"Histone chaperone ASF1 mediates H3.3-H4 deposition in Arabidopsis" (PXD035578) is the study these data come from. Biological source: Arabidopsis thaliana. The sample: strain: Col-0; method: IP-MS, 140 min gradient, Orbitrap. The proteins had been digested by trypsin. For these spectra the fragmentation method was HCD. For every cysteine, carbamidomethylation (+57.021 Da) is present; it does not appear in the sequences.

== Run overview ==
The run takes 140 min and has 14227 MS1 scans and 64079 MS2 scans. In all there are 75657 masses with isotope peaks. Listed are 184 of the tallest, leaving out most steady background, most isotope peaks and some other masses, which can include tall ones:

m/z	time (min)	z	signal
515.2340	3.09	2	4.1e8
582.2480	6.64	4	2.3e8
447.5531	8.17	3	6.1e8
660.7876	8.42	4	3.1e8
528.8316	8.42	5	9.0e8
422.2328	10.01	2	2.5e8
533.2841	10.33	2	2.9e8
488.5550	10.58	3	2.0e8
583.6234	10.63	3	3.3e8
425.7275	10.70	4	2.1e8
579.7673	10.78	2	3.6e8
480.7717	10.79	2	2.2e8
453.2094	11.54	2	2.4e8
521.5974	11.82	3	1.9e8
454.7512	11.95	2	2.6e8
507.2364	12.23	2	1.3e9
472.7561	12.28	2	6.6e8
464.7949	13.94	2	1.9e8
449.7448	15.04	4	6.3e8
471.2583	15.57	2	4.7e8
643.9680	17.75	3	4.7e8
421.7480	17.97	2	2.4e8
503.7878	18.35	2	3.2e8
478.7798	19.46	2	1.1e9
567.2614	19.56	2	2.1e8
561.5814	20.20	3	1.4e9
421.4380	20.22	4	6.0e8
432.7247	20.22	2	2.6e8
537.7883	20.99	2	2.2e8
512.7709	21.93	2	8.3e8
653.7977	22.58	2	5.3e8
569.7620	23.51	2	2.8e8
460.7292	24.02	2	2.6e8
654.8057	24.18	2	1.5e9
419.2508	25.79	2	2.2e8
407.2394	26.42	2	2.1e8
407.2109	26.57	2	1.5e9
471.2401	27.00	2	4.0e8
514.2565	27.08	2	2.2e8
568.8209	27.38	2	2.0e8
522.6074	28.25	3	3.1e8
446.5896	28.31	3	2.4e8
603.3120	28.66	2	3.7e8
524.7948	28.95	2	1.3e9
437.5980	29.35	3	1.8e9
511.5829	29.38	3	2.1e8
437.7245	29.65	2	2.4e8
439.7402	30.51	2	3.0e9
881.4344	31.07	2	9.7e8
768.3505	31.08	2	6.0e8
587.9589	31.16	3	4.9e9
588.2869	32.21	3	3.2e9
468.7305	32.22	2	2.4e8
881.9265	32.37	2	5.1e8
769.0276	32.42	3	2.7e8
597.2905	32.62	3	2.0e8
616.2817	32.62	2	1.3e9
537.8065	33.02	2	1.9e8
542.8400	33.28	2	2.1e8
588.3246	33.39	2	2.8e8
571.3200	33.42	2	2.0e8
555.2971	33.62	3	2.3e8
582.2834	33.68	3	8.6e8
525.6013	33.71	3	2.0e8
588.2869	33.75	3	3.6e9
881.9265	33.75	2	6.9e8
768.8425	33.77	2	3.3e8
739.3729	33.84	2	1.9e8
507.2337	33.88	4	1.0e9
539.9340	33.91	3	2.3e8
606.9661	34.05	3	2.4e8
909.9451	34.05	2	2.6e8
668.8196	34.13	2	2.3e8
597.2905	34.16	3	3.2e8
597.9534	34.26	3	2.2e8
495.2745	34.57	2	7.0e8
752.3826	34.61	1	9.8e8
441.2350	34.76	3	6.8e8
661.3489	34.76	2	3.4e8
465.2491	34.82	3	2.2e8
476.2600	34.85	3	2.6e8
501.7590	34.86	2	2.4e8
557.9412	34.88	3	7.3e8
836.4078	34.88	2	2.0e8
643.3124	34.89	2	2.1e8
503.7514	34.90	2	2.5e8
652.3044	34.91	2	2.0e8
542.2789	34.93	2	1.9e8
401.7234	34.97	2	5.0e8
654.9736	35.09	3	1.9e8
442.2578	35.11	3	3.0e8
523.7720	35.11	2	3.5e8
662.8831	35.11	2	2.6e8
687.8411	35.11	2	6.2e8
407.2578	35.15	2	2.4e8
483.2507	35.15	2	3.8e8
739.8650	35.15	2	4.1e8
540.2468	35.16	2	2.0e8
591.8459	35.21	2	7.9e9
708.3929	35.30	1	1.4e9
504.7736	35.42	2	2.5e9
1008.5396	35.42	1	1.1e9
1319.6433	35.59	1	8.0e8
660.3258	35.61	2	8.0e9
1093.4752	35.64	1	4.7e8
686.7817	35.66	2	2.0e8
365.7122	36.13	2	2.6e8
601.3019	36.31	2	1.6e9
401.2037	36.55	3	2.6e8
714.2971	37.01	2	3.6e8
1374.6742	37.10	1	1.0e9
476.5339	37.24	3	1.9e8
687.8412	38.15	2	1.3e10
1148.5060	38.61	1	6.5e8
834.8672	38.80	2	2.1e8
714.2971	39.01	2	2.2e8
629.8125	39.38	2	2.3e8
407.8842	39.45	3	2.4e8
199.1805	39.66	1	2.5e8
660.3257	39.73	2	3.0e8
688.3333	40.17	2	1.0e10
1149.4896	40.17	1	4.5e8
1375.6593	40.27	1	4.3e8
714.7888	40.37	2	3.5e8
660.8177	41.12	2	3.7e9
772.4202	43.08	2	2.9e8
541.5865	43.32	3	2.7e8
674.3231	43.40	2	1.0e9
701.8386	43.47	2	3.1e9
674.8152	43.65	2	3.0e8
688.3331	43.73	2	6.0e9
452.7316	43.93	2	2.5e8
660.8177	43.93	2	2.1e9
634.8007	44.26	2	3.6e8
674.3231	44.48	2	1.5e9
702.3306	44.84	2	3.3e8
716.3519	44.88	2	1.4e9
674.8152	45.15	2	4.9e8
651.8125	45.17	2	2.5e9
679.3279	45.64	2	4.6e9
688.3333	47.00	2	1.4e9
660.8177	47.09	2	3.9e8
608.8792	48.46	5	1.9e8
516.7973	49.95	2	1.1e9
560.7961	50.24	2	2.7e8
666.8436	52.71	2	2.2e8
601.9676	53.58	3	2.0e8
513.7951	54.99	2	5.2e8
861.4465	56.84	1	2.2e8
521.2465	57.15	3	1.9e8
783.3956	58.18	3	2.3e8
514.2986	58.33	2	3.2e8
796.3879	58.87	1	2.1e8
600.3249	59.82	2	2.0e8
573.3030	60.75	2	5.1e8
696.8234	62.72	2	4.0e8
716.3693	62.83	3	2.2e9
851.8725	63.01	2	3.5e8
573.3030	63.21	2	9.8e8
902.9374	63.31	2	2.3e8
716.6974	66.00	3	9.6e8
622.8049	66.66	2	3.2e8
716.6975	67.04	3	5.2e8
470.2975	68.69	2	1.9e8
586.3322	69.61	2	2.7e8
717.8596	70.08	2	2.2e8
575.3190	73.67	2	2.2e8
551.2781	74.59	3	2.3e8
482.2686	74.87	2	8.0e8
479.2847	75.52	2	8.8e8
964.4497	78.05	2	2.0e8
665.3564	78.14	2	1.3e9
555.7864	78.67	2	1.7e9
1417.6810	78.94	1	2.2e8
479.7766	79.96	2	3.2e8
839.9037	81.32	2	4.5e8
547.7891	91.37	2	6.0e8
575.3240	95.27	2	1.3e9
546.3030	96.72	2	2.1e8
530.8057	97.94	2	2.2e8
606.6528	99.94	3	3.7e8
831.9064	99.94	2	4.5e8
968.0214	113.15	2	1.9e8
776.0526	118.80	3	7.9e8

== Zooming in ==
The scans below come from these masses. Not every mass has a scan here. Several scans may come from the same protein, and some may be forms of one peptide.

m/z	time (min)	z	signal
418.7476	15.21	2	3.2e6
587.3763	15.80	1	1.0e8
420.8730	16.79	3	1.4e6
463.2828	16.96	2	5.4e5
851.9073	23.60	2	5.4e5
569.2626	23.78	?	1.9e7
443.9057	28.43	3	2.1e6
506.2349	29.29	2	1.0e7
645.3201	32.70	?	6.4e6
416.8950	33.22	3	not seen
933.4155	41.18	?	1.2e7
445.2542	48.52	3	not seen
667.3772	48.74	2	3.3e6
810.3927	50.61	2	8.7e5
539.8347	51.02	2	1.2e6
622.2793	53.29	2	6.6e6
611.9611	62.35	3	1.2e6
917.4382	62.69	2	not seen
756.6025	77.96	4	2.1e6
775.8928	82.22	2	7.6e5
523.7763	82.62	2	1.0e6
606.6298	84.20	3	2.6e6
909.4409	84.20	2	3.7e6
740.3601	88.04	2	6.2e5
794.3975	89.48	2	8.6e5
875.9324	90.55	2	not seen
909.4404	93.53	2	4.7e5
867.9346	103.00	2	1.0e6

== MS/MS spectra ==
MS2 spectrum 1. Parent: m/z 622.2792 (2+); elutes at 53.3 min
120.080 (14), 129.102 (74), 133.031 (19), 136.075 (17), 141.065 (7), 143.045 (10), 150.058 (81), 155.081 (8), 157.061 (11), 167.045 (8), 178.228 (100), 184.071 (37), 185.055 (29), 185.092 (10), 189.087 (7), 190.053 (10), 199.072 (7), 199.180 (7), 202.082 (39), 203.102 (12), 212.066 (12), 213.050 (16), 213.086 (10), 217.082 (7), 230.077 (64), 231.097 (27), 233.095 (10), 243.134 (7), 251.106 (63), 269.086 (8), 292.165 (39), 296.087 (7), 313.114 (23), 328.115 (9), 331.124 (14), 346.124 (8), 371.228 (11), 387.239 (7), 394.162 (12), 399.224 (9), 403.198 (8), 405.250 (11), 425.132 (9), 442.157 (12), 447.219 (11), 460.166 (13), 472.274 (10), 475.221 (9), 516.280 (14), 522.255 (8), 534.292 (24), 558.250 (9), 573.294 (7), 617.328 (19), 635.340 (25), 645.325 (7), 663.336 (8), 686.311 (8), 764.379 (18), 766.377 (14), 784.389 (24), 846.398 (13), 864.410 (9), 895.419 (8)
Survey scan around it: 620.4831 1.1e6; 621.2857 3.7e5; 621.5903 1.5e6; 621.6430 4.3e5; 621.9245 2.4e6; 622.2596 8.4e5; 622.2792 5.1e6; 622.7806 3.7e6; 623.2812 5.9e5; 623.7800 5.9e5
Assigned peaks: [(150.058, "y1"), (251.106, "y2"), (784.389, "y6"), (230.077, "b2"), (331.124, "b3"), (460.166, "b4"), (864.410, "b7"), (233.095, "y2-H2O"), (475.221, "y4-H2O"), (766.377, "y6-H2O"), (895.419, "y7-H2O"), (212.066, "b2-H2O"), (213.050, "b2-NH3"), (313.114, "b3-H2O"), (442.157, "b4-H2O"), (846.398, "b7-H2O"), (202.082, "a2"), (328.115, "int. DTE-H2O"), (346.124, "int. DTE"), (371.228, "int. KLE"), (394.162, "int. TEY"), (405.250, "int. YKL"), (472.274, "int. KLET"), (522.255, "int. TEYK"), (534.292, "int. EYKL"), (136.075, "Y immonium")]
Putative IDs:
* NDTEYKLETM [confident]

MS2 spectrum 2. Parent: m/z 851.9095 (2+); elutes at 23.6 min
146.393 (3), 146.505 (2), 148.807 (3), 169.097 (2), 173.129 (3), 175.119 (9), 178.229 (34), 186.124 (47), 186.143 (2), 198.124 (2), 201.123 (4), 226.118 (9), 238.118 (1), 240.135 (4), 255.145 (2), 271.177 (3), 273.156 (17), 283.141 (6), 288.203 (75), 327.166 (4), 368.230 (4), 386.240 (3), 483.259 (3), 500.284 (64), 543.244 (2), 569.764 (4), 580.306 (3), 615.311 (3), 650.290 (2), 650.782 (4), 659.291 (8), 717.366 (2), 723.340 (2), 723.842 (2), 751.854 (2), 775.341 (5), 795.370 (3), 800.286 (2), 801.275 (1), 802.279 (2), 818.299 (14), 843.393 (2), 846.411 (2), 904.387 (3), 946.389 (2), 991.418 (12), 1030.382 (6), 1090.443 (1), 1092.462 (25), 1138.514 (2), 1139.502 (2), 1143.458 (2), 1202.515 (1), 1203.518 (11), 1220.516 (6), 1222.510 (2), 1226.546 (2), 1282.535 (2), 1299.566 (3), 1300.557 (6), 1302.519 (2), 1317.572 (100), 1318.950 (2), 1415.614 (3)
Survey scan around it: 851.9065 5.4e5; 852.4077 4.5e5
Assigned peaks: [(175.119, "y1"), (288.203, "y2"), (500.284, "y4"), (615.311, "y5"), (775.341, "y6"), (904.387, "y7"), (991.418, "y8"), (1092.462, "y9"), (1220.516, "y10"), (1317.572, "y11"), (659.291, "y11++"), (723.340, "y12++"), (751.854, "y13++"), (795.370, "y14++"), (201.123, "b2"), (386.240, "b4"), (1203.518, "b11"), (1415.614, "b13"), (271.177, "y2-NH3"), (483.259, "y4-NH3"), (1202.515, "y10-H2O"), (1299.566, "y11-H2O"), (1300.557, "y11-NH3"), (650.290, "y11-H2O++"), (650.782, "y11-NH3++"), (240.135, "b3-H2O"), (368.230, "b4-H2O"), (173.129, "a2"), (843.393, "parent-NH3++"), (186.124, "int. GK"), (198.124, "int. PQ-CO"), (226.118, "int. PQ"), (255.145, "int. SGK-H2O"), (273.156, "int. SGK"), (327.166, "int. PQT"), (543.244, "int. PQTSE"), (723.842, "y12++ iso1")]
Putative IDs:
* LSGKPQTSECDPDLR [confident]

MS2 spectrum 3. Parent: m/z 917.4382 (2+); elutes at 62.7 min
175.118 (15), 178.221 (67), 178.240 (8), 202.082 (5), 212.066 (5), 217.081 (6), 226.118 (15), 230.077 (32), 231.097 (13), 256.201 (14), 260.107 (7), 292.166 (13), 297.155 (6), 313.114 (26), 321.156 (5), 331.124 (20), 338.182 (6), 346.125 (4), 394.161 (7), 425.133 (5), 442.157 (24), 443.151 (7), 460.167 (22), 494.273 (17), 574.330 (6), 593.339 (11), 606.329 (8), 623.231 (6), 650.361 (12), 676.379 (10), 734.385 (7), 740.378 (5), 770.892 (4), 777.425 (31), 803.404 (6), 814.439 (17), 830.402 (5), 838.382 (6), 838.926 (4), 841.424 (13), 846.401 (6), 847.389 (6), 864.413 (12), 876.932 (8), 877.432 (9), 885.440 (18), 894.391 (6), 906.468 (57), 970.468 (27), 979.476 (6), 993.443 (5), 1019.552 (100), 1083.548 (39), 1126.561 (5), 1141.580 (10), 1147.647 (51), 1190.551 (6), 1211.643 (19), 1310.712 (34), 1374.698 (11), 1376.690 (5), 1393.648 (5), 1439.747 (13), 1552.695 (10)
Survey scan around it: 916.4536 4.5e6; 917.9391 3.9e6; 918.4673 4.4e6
Relative to scan 1, this peptide measures about 590.32 Da heavier. Recurring here: scan 1's b2, b3, b4 and b7. Moved by the same mass: that scan's y1 to 740.378 (y6 here), y2 to 841.424 (y7 here), y6 to 1374.698 (y11 here).
Assigned peaks: [(175.118, "y1"), (338.182, "y2"), (494.273, "y4"), (593.339, "y5"), (740.378, "y6"), (841.424, "y7"), (970.468, "y8"), (1083.548, "y9"), (1211.643, "y10"), (606.329, "y10++"), (1374.698, "y11"), (230.077, "b2"), (331.124, "b3"), (460.167, "b4"), (623.231, "b5"), (864.413, "b7"), (993.443, "b8"), (321.156, "y2-NH3"), (676.379, "y6-CH4SO"), (777.425, "y7-CH4SO"), (906.468, "y8-CH4SO"), (1019.552, "y9-CH4SO"), (1147.647, "y10-CH4SO"), (574.330, "y10-CH4SO++"), (1310.712, "y11-CH4SO"), (1439.747, "y12-CH4SO"), (212.066, "b2-H2O"), (313.114, "b3-H2O"), (442.157, "b4-H2O"), (846.401, "b7-H2O"), (847.389, "b7-NH3"), (202.082, "a2"), (885.440, "parent-CH4SO++"), (346.125, "int. DTE"), (394.161, "int. TEY")]
Putative IDs:
* NDTEYKLETM(+15.99)VGVYR [confident]

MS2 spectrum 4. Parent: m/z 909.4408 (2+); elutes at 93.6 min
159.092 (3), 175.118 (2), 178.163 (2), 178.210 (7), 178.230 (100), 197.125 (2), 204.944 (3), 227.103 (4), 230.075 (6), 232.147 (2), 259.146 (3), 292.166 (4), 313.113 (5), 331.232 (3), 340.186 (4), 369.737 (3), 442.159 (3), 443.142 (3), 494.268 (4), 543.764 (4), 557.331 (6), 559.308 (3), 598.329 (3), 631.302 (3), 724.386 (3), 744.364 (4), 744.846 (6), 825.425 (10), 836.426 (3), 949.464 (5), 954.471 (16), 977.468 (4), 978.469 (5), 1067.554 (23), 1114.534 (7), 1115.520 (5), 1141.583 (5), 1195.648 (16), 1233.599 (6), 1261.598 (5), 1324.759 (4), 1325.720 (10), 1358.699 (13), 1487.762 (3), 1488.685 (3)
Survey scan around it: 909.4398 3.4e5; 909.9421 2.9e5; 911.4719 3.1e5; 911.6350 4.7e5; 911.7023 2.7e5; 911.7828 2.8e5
Relative to scan 3, the neutral mass is about 15.99 Da lighter. The peaks in common include scan 3's b2, y1 and y4. Moved by the same mass: scan 3's y6 to 724.386, y7 to 825.425, y8 to 954.471, y9 to 1067.554, y10 to 1195.648.
Assigned peaks: [(175.118, "y1"), (494.268, "y4"), (724.386, "y6"), (825.425, "y7"), (954.471, "y8"), (1067.554, "y9"), (1195.648, "y10"), (598.329, "y10++"), (1358.699, "y11"), (1487.762, "y12"), (230.075, "b2"), (313.113, "b3-H2O"), (442.159, "b4-H2O"), (443.142, "b4-NH3")]
Putative IDs:
* NDTEYKLETMVGVYR [confident]

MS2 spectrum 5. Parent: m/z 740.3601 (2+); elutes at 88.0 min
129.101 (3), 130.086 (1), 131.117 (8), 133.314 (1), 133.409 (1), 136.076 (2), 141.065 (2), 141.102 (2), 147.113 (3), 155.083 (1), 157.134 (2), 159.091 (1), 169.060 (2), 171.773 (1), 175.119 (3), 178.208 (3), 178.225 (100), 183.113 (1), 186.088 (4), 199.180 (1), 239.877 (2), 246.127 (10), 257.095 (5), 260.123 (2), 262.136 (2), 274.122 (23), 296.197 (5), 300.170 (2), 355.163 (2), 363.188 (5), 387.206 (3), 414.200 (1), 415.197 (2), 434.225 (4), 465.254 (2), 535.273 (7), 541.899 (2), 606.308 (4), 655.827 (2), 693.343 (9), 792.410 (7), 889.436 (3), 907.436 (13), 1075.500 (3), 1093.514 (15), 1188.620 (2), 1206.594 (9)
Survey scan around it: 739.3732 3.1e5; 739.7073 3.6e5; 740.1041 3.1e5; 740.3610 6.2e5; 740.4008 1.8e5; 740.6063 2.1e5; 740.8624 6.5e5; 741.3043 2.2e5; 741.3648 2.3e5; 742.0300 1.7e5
Assigned peaks: [(147.113, "y1"), (262.136, "y2"), (363.188, "y3"), (434.225, "y4"), (535.273, "y5"), (606.308, "y6"), (693.343, "y7"), (792.410, "y8"), (907.436, "y9"), (1093.514, "y10"), (1206.594, "y11"), (274.122, "b2"), (387.206, "b3"), (129.101, "y1-H2O"), (130.086, "y1-NH3"), (1075.500, "y10-H2O"), (246.127, "a2"), (260.123, "int. SAT"), (300.170, "int. LW"), (415.197, "int. LWD"), (159.091, "W immonium")]
Putative IDs:
* ICLWDVSATATDK [confident]

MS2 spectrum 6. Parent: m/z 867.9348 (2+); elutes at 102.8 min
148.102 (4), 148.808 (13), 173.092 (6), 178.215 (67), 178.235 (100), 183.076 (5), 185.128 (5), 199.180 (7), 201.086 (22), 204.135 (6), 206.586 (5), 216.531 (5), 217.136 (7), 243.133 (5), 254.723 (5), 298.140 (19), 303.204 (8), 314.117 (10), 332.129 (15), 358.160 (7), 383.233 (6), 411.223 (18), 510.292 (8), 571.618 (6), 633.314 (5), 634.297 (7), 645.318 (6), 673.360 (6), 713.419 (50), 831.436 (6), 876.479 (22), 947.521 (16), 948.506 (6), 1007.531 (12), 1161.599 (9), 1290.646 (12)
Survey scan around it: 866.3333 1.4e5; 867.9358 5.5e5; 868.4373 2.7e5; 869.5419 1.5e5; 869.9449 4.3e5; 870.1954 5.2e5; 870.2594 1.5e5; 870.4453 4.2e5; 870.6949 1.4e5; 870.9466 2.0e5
Assigned peaks: [(204.135, "y2"), (303.204, "y3"), (713.419, "y7"), (876.479, "y8"), (947.521, "y9"), (1161.599, "y11"), (1290.646, "y12"), (201.086, "b2"), (332.129, "b3"), (183.076, "b2-H2O"), (314.117, "b3-H2O"), (173.092, "a2"), (298.140, "int. PAE"), (358.160, "int. LED"), (411.223, "int. PAEI"), (510.292, "int. PAEIV")]
Putative IDs:
* EAMLEDVAYPAEIVGK [confident]

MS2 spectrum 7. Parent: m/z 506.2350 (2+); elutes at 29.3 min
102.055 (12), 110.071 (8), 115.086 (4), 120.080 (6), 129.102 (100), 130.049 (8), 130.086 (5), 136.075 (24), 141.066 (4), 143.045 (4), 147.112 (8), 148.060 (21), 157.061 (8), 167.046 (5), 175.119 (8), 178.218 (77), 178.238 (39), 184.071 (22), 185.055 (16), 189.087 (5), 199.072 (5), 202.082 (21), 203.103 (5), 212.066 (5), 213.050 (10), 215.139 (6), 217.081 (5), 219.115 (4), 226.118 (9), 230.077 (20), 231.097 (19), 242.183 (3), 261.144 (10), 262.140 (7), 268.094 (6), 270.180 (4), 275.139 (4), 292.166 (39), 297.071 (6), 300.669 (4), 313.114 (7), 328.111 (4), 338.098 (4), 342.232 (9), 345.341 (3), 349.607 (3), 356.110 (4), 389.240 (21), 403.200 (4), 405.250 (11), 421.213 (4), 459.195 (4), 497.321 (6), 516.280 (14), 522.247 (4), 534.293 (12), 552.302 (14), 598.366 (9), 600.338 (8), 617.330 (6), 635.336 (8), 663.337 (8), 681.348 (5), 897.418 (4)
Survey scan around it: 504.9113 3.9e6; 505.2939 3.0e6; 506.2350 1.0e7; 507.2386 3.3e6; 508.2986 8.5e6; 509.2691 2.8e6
Relative to scan 4, this peptide measures about 806.41 Da lighter. Shared peaks include scan 4's b2. Moved by the same mass: that scan's y8 to 148.060 (y1 here), y9 to 261.144 (y2 here), y10 to 389.240 (y3 here), y11 to 552.302 (y4 here), y12 to 681.348 (y5 here).
Assigned peaks: [(148.060, "y1"), (261.144, "y2"), (389.240, "y3"), (552.302, "y4"), (681.348, "y5"), (897.418, "y7"), (230.077, "b2"), (130.049, "y1-H2O"), (534.293, "y4-H2O"), (663.337, "y5-H2O"), (212.066, "b2-H2O"), (213.050, "b2-NH3"), (313.114, "b3-H2O"), (202.082, "a2"), (405.250, "int. YKL"), (102.055, "E immonium"), (136.075, "Y immonium")]
Putative IDs:
* NDTEYKLE [confident]

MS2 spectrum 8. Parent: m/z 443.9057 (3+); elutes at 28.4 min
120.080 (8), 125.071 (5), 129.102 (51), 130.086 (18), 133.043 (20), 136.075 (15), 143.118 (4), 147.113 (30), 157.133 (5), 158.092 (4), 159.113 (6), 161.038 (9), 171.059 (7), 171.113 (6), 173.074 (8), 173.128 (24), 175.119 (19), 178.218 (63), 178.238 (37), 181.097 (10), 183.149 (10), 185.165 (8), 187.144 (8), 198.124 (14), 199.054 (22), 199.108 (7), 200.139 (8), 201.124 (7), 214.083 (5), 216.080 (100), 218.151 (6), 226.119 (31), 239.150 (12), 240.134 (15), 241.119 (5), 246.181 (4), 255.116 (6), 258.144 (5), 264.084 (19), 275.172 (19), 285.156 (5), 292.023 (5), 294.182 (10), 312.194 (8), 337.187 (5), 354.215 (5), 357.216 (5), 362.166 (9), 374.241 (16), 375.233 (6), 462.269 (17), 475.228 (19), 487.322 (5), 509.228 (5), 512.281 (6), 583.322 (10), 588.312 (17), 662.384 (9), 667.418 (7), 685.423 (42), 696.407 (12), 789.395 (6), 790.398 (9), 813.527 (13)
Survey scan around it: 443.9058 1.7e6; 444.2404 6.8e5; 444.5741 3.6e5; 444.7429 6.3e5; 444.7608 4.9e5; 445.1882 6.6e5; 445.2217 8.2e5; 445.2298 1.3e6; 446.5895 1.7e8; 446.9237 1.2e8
Assigned peaks: [(147.113, "y1"), (218.151, "y2"), (275.172, "y3"), (374.241, "y4"), (487.322, "y5"), (685.423, "y7"), (813.527, "y8"), (129.102, "y1-H2O"), (130.086, "y1-NH3"), (200.139, "y2-H2O"), (201.124, "y2-NH3"), (258.144, "y3-NH3"), (357.216, "y4-NH3"), (667.418, "y7-H2O"), (133.043, "a1"), (264.084, "a2"), (294.182, "int. PTL-H2O"), (312.194, "int. PTL"), (354.215, "int. PQK")]
Putative IDs:
* CMPQKPTLVGAK [confident]

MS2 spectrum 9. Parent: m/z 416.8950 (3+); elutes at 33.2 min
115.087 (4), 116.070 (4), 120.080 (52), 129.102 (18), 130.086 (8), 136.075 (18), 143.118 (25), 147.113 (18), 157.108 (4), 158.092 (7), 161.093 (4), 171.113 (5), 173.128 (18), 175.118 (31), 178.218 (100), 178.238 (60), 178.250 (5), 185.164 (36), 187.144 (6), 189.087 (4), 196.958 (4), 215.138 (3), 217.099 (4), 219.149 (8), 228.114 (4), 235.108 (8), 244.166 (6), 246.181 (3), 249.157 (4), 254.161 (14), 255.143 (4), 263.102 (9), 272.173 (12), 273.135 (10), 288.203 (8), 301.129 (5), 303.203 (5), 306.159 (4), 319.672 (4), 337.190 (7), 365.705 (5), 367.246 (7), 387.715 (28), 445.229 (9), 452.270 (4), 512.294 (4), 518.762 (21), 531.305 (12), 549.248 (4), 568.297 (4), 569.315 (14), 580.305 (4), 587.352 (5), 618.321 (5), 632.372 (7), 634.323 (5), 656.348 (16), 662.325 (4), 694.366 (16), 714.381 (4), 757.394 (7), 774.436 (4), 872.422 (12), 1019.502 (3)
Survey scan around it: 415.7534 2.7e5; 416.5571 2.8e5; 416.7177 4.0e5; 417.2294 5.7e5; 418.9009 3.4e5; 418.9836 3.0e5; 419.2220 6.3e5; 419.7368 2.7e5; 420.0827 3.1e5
Assigned peaks: [(175.118, "y1"), (272.173, "y2"), (337.190, "y6++"), (387.715, "y7++"), (445.229, "y8++"), (518.762, "y9++"), (568.297, "y10++"), (157.108, "y1-H2O"), (158.092, "y1-NH3"), (254.161, "y2-H2O"), (255.143, "y2-NH3"), (512.294, "y4-NH3"), (569.315, "y5-NH3"), (656.348, "y6-NH3"), (757.394, "y7-NH3"), (872.422, "y8-NH3"), (1019.502, "y9-NH3"), (185.164, "a2"), (120.080, "F immonium")]
Putative IDs:
* IVFDTSGTRPR [confident]

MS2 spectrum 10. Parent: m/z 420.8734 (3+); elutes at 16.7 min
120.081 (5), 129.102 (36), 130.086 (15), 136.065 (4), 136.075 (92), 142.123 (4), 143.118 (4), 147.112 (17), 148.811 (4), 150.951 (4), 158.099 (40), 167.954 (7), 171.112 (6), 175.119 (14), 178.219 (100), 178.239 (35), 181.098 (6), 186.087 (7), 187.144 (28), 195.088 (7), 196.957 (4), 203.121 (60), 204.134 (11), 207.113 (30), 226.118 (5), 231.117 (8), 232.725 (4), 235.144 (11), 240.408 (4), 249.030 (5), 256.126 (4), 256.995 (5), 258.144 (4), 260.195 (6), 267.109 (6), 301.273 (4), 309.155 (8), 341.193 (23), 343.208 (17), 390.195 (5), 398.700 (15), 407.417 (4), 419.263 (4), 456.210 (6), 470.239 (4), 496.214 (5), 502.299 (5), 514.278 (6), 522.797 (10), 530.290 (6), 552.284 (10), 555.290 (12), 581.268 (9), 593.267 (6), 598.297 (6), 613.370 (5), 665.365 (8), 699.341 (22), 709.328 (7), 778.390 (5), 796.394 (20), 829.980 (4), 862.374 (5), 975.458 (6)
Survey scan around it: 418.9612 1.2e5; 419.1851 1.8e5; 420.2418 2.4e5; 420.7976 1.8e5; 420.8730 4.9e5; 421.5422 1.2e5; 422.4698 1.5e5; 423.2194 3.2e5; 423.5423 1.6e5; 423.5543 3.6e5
Assigned peaks: -
Putative IDs: unidentified

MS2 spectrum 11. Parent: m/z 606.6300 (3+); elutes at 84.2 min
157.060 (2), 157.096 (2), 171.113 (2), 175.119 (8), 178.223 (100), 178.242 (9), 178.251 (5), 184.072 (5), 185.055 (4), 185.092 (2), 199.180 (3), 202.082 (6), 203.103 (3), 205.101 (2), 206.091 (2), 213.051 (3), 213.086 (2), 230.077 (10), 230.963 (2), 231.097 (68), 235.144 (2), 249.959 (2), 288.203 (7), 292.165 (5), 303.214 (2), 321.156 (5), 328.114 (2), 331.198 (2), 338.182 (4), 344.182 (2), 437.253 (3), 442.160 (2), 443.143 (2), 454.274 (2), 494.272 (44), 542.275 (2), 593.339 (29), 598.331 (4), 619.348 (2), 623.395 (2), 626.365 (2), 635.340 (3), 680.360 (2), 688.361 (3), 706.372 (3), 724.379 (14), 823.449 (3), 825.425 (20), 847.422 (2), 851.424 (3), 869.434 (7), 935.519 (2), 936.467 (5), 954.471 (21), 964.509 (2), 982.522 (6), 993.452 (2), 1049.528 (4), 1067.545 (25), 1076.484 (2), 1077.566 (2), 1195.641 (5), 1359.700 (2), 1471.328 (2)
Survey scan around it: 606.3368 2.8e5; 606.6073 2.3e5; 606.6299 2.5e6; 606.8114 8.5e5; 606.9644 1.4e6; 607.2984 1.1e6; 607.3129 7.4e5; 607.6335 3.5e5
The same neutral mass as scan 4, in a different charge state, but 9 min earlier. The peaks in common include that scan's y1, y4, y6, y7, y8, y9, y10 and y10++.
Assigned peaks: [(175.119, "y1"), (338.182, "y2"), (437.253, "y3"), (494.272, "y4"), (593.339, "y5"), (724.379, "y6"), (825.425, "y7"), (954.471, "y8"), (1067.545, "y9"), (1195.641, "y10"), (598.331, "y10++"), (230.077, "b2"), (993.452, "b8"), (321.156, "y2-NH3"), (936.467, "y8-H2O"), (213.051, "b2-NH3"), (442.160, "b4-H2O"), (443.143, "b4-NH3"), (1076.484, "b9-H2O"), (202.082, "a2"), (157.096, "int. VG"), (203.103, "int. TE-CO"), (213.086, "int. TE-H2O"), (231.097, "int. TE"), (292.165, "int. YK"), (344.182, "int. LET")]
Putative IDs:
* NDTEYKLETMVGVYR [confident]

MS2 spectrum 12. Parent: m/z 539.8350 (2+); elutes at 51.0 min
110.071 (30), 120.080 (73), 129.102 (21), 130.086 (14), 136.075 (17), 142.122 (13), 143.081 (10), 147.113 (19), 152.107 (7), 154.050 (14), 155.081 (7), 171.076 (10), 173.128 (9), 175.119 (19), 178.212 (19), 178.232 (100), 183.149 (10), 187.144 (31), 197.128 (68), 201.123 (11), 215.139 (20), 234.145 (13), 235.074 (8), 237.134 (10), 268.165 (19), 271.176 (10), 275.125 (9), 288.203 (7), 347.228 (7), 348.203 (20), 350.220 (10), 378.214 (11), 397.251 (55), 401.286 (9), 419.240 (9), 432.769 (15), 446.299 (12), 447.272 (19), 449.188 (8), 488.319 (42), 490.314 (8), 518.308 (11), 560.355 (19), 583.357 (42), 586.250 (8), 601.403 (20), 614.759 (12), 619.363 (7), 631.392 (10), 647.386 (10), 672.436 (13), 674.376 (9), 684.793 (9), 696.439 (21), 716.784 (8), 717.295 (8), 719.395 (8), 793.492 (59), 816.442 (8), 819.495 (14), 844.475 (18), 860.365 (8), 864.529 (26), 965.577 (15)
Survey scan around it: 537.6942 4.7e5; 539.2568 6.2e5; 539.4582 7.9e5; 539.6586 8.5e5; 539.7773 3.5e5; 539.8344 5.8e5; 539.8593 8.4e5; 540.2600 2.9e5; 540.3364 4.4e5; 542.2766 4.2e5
Assigned peaks: [(147.113, "y1"), (234.145, "y2"), (347.228, "y3"), (446.299, "y4"), (583.357, "y5"), (696.439, "y6"), (793.492, "y7"), (397.251, "y7++"), (864.529, "y8"), (432.769, "y8++"), (965.577, "y9"), (215.139, "b2"), (129.102, "y1-H2O"), (130.086, "y1-NH3"), (197.128, "b2-H2O"), (268.165, "b3-H2O"), (187.144, "a2"), (348.203, "int. PLH"), (350.220, "int. LHV"), (419.240, "int. APLH"), (447.272, "int. PLHV"), (560.355, "int. PLHVL"), (647.386, "int. PLHVLS"), (110.071, "H immonium")]
Putative IDs:
* LTAPLHVLSK [confident]

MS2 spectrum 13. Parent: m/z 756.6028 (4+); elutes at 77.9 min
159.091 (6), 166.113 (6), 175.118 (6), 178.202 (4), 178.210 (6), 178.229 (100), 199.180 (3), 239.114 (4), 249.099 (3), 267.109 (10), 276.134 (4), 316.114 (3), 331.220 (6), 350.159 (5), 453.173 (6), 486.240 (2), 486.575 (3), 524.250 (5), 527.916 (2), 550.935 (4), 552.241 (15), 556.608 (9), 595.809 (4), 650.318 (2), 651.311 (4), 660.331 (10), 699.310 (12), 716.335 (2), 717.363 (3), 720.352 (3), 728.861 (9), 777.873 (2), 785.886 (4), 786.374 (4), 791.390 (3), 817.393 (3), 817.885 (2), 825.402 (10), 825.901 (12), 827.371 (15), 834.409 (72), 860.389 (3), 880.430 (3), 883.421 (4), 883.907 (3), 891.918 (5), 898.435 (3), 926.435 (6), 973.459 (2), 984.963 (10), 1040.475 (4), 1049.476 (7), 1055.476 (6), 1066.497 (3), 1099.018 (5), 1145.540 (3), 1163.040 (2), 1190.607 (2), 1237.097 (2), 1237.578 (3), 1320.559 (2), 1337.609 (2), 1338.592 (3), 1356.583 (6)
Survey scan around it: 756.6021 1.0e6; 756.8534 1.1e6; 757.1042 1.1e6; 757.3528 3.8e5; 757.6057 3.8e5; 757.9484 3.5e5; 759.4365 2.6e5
Assigned peaks: [(175.118, "y1"), (331.220, "y2"), (166.113, "y2++"), (1190.607, "y11"), (595.809, "y11++"), (660.331, "y12++"), (728.861, "y13++"), (486.240, "y13+++"), (785.886, "y14++"), (524.250, "y14+++"), (834.409, "y15++"), (556.608, "y15+++"), (891.918, "y16++"), (984.963, "y17++"), (1049.476, "y18++"), (1099.018, "y19++"), (1163.040, "y20++"), (267.109, "b2"), (453.173, "b4"), (552.241, "b5"), (699.310, "b6"), (350.159, "b6++"), (827.371, "b7"), (926.435, "b8"), (1055.476, "b9"), (1356.583, "b11"), (716.335, "b18+++"), (860.389, "y8-NH3"), (973.459, "y9-NH3"), (720.352, "y13-NH3++"), (825.402, "y15-H2O++"), (825.901, "y15-NH3++"), (883.421, "y16-NH3++"), (1040.475, "y18-H2O++"), (249.099, "b2-H2O"), (1338.592, "b11-H2O"), (239.114, "a2"), (898.435, "a8"), (276.134, "int. FQ"), (316.114, "int. EGE"), (159.091, "W immonium"), (486.575, "y13+++ iso1")]
Putative IDs:
* HEGEVFQVEWDPNHETVLASSGEDRR [confident]

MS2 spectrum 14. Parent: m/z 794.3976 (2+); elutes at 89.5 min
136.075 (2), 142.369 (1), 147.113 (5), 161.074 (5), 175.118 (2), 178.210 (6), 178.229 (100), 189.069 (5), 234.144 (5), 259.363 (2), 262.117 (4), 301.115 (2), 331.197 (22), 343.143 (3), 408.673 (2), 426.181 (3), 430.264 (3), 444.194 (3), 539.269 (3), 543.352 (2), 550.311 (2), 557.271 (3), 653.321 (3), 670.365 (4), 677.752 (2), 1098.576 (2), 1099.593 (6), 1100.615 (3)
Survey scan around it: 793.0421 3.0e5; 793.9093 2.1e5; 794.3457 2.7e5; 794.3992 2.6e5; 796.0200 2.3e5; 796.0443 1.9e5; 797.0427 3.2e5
Assigned peaks: [(147.113, "y1"), (234.144, "y2"), (331.197, "y3"), (430.264, "y4"), (543.352, "y5"), (550.311, "y10++"), (189.069, "b2"), (161.074, "a2"), (301.115, "int. ADN"), (343.143, "int. NPM"), (557.271, "int. PMNTI")]
Putative IDs:
* GMADNPMNTILVPSK [confident]

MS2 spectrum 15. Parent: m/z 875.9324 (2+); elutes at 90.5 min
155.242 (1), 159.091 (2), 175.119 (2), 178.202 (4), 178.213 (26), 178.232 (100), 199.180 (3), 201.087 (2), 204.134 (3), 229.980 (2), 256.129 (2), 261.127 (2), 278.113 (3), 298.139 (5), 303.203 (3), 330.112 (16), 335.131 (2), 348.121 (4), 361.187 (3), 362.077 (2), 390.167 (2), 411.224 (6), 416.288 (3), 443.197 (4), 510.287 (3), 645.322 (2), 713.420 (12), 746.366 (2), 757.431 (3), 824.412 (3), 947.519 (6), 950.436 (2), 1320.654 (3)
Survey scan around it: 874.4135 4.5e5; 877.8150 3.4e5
Relative to scan 6, the neutral mass is about 16.00 Da heavier. The peaks in common include scan 6's b2, y2, y3, y7 and y9. Shifted by that mass: scan 6's b3 to 348.121.
Assigned peaks: [(204.134, "y2"), (303.203, "y3"), (416.288, "y4"), (713.420, "y7"), (947.519, "y9"), (201.087, "b2"), (348.121, "b3"), (330.112, "b3-H2O"), (443.197, "b4-H2O"), (298.139, "int. PAE"), (390.167, "int. M(+15.99)LE"), (411.224, "int. PAEI")]
Putative IDs:
* EAM(+15.99)LEDVAYPAEIVGK [probable]

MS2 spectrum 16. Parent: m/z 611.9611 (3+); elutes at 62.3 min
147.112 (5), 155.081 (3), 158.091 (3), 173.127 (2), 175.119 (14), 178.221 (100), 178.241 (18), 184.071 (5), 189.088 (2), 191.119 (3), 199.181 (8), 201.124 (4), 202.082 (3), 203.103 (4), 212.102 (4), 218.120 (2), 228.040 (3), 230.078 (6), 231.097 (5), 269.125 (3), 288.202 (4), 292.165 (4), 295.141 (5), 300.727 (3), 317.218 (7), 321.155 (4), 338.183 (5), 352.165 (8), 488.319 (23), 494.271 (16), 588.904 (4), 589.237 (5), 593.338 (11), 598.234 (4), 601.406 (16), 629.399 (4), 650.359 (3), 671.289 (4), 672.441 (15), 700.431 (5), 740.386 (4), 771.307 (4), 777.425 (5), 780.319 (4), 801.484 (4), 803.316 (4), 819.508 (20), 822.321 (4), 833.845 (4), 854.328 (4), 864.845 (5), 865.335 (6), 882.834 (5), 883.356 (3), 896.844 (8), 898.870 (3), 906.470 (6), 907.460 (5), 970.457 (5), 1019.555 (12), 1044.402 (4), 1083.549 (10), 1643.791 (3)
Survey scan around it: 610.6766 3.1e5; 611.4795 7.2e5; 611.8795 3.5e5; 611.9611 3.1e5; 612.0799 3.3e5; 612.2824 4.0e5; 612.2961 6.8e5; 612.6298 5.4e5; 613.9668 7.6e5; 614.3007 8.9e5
The same neutral mass as scan 3, in a different charge state and at about the same time. Shared peaks include that scan's b2, y1, y2, y4, y5, y6, y8 and y9.
Assigned peaks: [(175.119, "y1"), (338.183, "y2"), (494.271, "y4"), (593.338, "y5"), (740.386, "y6"), (970.457, "y8"), (1083.549, "y9"), (230.078, "b2"), (158.091, "y1-NH3"), (321.155, "y2-NH3"), (777.425, "y7-CH4SO"), (906.470, "y8-CH4SO"), (1019.555, "y9-CH4SO"), (202.082, "a2")]
Putative IDs:
* NDTEYKLETM(+15.99)VGVYR [confident]

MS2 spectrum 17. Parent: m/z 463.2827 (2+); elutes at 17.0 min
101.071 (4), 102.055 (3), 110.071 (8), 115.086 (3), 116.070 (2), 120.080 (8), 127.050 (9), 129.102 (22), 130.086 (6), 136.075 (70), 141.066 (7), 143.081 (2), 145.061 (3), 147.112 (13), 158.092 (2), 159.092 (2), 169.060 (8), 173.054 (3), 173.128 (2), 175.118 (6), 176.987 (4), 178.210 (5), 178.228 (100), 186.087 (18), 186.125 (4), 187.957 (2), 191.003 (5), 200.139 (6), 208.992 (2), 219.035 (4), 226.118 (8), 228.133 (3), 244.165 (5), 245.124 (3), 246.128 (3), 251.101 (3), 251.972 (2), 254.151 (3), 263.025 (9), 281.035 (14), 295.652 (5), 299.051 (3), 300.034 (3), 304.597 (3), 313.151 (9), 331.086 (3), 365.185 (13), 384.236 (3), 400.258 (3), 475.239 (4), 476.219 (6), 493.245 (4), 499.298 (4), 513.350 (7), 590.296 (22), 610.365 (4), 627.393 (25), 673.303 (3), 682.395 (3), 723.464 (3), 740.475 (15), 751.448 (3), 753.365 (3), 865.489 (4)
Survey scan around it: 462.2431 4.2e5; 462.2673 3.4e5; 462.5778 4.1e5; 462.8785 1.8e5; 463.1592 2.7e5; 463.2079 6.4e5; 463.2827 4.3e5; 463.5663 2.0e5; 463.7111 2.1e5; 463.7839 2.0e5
Assigned peaks: [(147.112, "y1"), (244.165, "y2"), (513.350, "y4"), (627.393, "y5"), (740.475, "y6"), (186.087, "b2"), (682.395, "b6"), (129.102, "y1-H2O"), (130.086, "y1-NH3"), (610.365, "y5-NH3"), (169.060, "b2-NH3"), (158.092, "a2"), (384.236, "int. NLR")]
Putative IDs:
* ANINLRPK [confident]

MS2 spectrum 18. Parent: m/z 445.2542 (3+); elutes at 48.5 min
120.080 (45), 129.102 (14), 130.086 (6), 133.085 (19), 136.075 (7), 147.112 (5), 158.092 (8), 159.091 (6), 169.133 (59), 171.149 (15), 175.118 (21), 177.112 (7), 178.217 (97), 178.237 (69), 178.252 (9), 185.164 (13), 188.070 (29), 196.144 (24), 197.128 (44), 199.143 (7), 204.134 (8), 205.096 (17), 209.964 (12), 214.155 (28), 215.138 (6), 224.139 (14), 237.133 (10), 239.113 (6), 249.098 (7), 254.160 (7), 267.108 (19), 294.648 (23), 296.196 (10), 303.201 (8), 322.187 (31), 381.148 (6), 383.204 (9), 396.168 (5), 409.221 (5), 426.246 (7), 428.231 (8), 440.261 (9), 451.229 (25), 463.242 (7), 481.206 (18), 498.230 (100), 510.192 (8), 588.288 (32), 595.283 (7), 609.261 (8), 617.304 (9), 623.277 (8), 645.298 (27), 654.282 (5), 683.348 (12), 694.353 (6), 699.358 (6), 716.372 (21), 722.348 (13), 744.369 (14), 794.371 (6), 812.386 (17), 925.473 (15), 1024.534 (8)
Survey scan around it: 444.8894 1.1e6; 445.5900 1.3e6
Assigned peaks: [(147.112, "y1"), (204.134, "y2"), (303.201, "y3"), (440.261, "y4"), (683.348, "y6"), (812.386, "y7"), (925.473, "y8"), (463.242, "y8++"), (1024.534, "y9"), (129.102, "y1-H2O"), (130.086, "y1-NH3"), (794.371, "y7-H2O")]
Putative IDs:
* IPVVLENEHVGK [probable]
Likely interfering peptide: RPEDFVHEFR [z=3] - y1 175.118, b2 254.160, y2 322.187, b3 383.204, y3 451.229, b4 498.230, y4 588.288, b5 645.298, b6 744.369

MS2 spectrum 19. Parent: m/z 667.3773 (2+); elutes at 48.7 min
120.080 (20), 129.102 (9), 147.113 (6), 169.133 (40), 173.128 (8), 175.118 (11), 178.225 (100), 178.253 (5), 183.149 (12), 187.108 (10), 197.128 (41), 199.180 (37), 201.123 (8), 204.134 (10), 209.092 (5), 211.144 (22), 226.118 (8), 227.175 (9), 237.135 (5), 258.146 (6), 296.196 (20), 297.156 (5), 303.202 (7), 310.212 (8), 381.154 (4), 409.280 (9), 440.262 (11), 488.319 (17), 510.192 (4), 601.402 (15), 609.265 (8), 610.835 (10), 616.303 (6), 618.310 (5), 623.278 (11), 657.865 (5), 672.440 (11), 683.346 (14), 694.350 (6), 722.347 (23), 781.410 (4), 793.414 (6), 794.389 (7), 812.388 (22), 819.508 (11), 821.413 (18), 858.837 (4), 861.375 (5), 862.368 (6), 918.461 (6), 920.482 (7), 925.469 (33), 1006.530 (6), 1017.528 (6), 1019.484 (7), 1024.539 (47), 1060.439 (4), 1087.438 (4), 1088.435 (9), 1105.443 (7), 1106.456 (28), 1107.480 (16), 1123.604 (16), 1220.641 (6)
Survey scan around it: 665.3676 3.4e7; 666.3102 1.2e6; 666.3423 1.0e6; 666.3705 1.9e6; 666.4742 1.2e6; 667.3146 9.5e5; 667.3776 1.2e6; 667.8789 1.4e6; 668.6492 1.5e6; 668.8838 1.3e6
The same neutral mass as scan 18, at another charge and at about the same time. The peaks in common include scan 18's y1, y2, y3, y4, y6, y7, y8 and y9.
Assigned peaks: [(147.113, "y1"), (204.134, "y2"), (303.202, "y3"), (440.262, "y4"), (683.346, "y6"), (812.388, "y7"), (925.469, "y8"), (1024.539, "y9"), (1123.604, "y10"), (610.835, "y11++"), (211.144, "b2"), (310.212, "b3"), (409.280, "b4"), (129.102, "y1-H2O"), (187.108, "y2-NH3"), (1006.530, "y9-H2O"), (183.149, "a2"), (296.196, "int. PVV"), (381.154, "int. NEH"), (510.192, "int. ENEH")]
Putative IDs:
* IPVVLENEHVGK [confident]

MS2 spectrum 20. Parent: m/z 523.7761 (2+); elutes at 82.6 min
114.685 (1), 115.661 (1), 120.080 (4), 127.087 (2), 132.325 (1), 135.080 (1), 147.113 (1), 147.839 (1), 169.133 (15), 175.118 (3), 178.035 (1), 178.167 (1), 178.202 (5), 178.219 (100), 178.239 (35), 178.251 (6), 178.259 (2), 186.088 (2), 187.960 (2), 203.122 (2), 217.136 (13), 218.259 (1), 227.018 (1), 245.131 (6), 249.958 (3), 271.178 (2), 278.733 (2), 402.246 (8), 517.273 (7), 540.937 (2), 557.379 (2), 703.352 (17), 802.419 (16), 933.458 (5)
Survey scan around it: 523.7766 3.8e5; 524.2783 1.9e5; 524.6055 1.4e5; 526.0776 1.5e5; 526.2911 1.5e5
Assigned peaks: [(175.118, "y1"), (402.246, "y3"), (517.273, "y4"), (703.352, "y5"), (802.419, "y6"), (933.458, "y7"), (245.131, "b2"), (217.136, "a2")]
Putative IDs:
* LMVWDINR [likely]
* LMVWDLNR [unlikely]

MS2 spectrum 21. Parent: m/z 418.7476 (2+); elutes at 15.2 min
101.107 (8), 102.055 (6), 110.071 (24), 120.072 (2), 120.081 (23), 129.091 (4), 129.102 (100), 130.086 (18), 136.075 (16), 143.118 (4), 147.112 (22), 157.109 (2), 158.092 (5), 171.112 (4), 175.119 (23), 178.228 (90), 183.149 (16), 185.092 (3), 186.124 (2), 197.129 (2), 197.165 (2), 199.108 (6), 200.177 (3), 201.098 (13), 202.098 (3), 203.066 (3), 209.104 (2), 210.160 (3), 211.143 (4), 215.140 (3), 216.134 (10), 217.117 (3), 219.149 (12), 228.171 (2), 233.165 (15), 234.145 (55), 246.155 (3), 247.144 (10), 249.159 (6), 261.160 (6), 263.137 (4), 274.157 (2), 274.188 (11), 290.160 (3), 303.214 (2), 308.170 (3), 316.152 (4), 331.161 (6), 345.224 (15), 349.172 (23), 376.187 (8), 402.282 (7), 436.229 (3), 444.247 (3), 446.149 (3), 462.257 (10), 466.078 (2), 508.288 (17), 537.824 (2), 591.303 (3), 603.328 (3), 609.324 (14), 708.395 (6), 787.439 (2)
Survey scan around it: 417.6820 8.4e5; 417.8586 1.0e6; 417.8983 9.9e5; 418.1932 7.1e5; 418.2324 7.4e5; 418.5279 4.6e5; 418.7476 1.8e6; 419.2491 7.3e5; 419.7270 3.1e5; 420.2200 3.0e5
Assigned peaks: [(147.112, "y1"), (234.145, "y2"), (349.172, "y3"), (462.257, "y4"), (609.324, "y5"), (708.395, "y6"), (228.171, "b2"), (129.102, "y1-H2O"), (130.086, "y1-NH3"), (216.134, "y2-H2O"), (217.117, "y2-NH3"), (331.161, "y3-H2O"), (444.247, "y4-H2O"), (210.160, "b2-H2O"), (211.143, "b2-NH3"), (101.107, "a1"), (200.177, "a2"), (316.152, "int. LDS"), (376.187, "int. FLD"), (120.081, "F immonium")]
Putative IDs:
* KVFLDSK [confident]

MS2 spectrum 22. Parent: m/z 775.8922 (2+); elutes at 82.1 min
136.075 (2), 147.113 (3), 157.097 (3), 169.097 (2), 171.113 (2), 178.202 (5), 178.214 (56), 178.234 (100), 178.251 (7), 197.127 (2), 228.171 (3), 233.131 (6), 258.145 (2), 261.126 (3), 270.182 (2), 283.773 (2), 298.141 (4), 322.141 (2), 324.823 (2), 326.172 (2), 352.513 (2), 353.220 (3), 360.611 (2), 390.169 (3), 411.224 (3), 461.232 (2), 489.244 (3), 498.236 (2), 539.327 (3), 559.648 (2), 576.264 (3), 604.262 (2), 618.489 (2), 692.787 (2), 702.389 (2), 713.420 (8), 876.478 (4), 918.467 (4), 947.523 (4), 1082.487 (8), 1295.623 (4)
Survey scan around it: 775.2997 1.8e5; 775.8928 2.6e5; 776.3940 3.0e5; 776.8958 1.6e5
Against scan 6, the neutral mass is about 184.09 Da lighter. The peaks in common include that scan's y7, y8 and y9.
Assigned peaks: [(147.113, "y1"), (713.420, "y7"), (876.478, "y8"), (947.523, "y9"), (261.126, "b2"), (390.169, "b3"), (604.262, "b5"), (197.127, "b2-CH4SO"), (326.172, "b3-CH4SO"), (233.131, "a2"), (136.075, "Y immonium")]
Putative IDs:
* M(+15.99)LEDVAYPAEIVGK [likely]

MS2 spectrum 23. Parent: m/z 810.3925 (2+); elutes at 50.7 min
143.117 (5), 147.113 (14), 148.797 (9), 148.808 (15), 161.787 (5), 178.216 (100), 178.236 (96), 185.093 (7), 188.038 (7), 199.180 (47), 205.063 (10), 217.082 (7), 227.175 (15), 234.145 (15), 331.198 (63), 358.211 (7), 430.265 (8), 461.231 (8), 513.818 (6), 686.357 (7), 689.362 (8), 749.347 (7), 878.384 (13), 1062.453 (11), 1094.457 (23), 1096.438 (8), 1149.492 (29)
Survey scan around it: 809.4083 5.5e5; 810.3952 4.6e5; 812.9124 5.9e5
Against scan 14, the neutral mass is about 31.99 Da heavier. Shared peaks include scan 14's y1, y2, y3 and y4.
Assigned peaks: [(147.113, "y1"), (234.145, "y2"), (331.198, "y3"), (430.265, "y4"), (205.063, "b2"), (686.357, "int. PM(+15.99)NTIL")]
Putative IDs:
* GM(+15.99)ADNPM(+15.99)NTILVPSK [probable]

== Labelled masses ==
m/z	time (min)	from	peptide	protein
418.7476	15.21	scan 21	KVFLDSK	RPS7B
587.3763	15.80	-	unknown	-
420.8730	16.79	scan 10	unknown	-
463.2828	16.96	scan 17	ANINLRPK	HTH
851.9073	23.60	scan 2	LSGKPQTSECDPDLR	MSI3
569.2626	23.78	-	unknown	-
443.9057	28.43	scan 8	CMPQKPTLVGAK	MSI3 (or a close relative)
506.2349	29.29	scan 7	NDTEYKLE	RPS7B
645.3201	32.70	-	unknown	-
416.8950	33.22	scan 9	IVFDTSGTRPR	HTH
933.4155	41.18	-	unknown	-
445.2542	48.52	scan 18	IPVVLENEHVGK	HTH
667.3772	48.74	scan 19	IPVVLENEHVGK	HTH
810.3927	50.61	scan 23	GM(+15.99)ADNPM(+15.99)NTILVPSK	HTH
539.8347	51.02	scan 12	LTAPLHVLSK	MSI3
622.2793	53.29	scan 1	NDTEYKLETM	RPS7B
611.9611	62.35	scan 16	NDTEYKLETM(+15.99)VGVYR	RPS7B
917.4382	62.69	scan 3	NDTEYKLETM(+15.99)VGVYR	RPS7B
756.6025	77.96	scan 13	HEGEVFQVEWDPNHETVLASSGEDRR	MSI3 (or a close relative)
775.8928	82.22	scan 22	M(+15.99)LEDVAYPAEIVGK (uncertain)	RPS7B, if the peptide is right
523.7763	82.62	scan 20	LMVWDINR (I or L uncertain)	MSI3 (or a close relative)
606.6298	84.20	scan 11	NDTEYKLETMVGVYR	RPS7B
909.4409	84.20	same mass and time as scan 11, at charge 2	NDTEYKLETMVGVYR	RPS7B
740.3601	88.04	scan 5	ICLWDVSATATDK	MSI3
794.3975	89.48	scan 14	GMADNPMNTILVPSK	HTH
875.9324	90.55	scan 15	EAM(+15.99)LEDVAYPAEIVGK	RPS7B
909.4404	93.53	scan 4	NDTEYKLETMVGVYR	RPS7B
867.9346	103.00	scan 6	EAMLEDVAYPAEIVGK	RPS7B

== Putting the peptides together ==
- Scans 1, 3, 4, 6, 7, 11, 15, 16 and 21: 5 peptides of Small ribosomal subunit protein eS7y (RPS7B, Q9M885). These scans cover residues 124-139, 152-158 and 161-175 of its 191 residues. Scan 22 may belong here too.
- Scans 2, 5, 8, 12, 13 and 20: 6 peptides of WD-40 repeat-containing protein MSI3 (MSI3, O22469). These scans cover residues 125-136, 150-164, 194-206 and 294-337 of its 424 residues. 3 of the peptides could also come from a close relative.
- Scans 9, 14, 17, 18, 19 and 23: 4 peptides of Protein HOTHEAD (HTH, Q9S746). These scans cover residues 253-263, 318-344 and 501-508 of its 594 residues.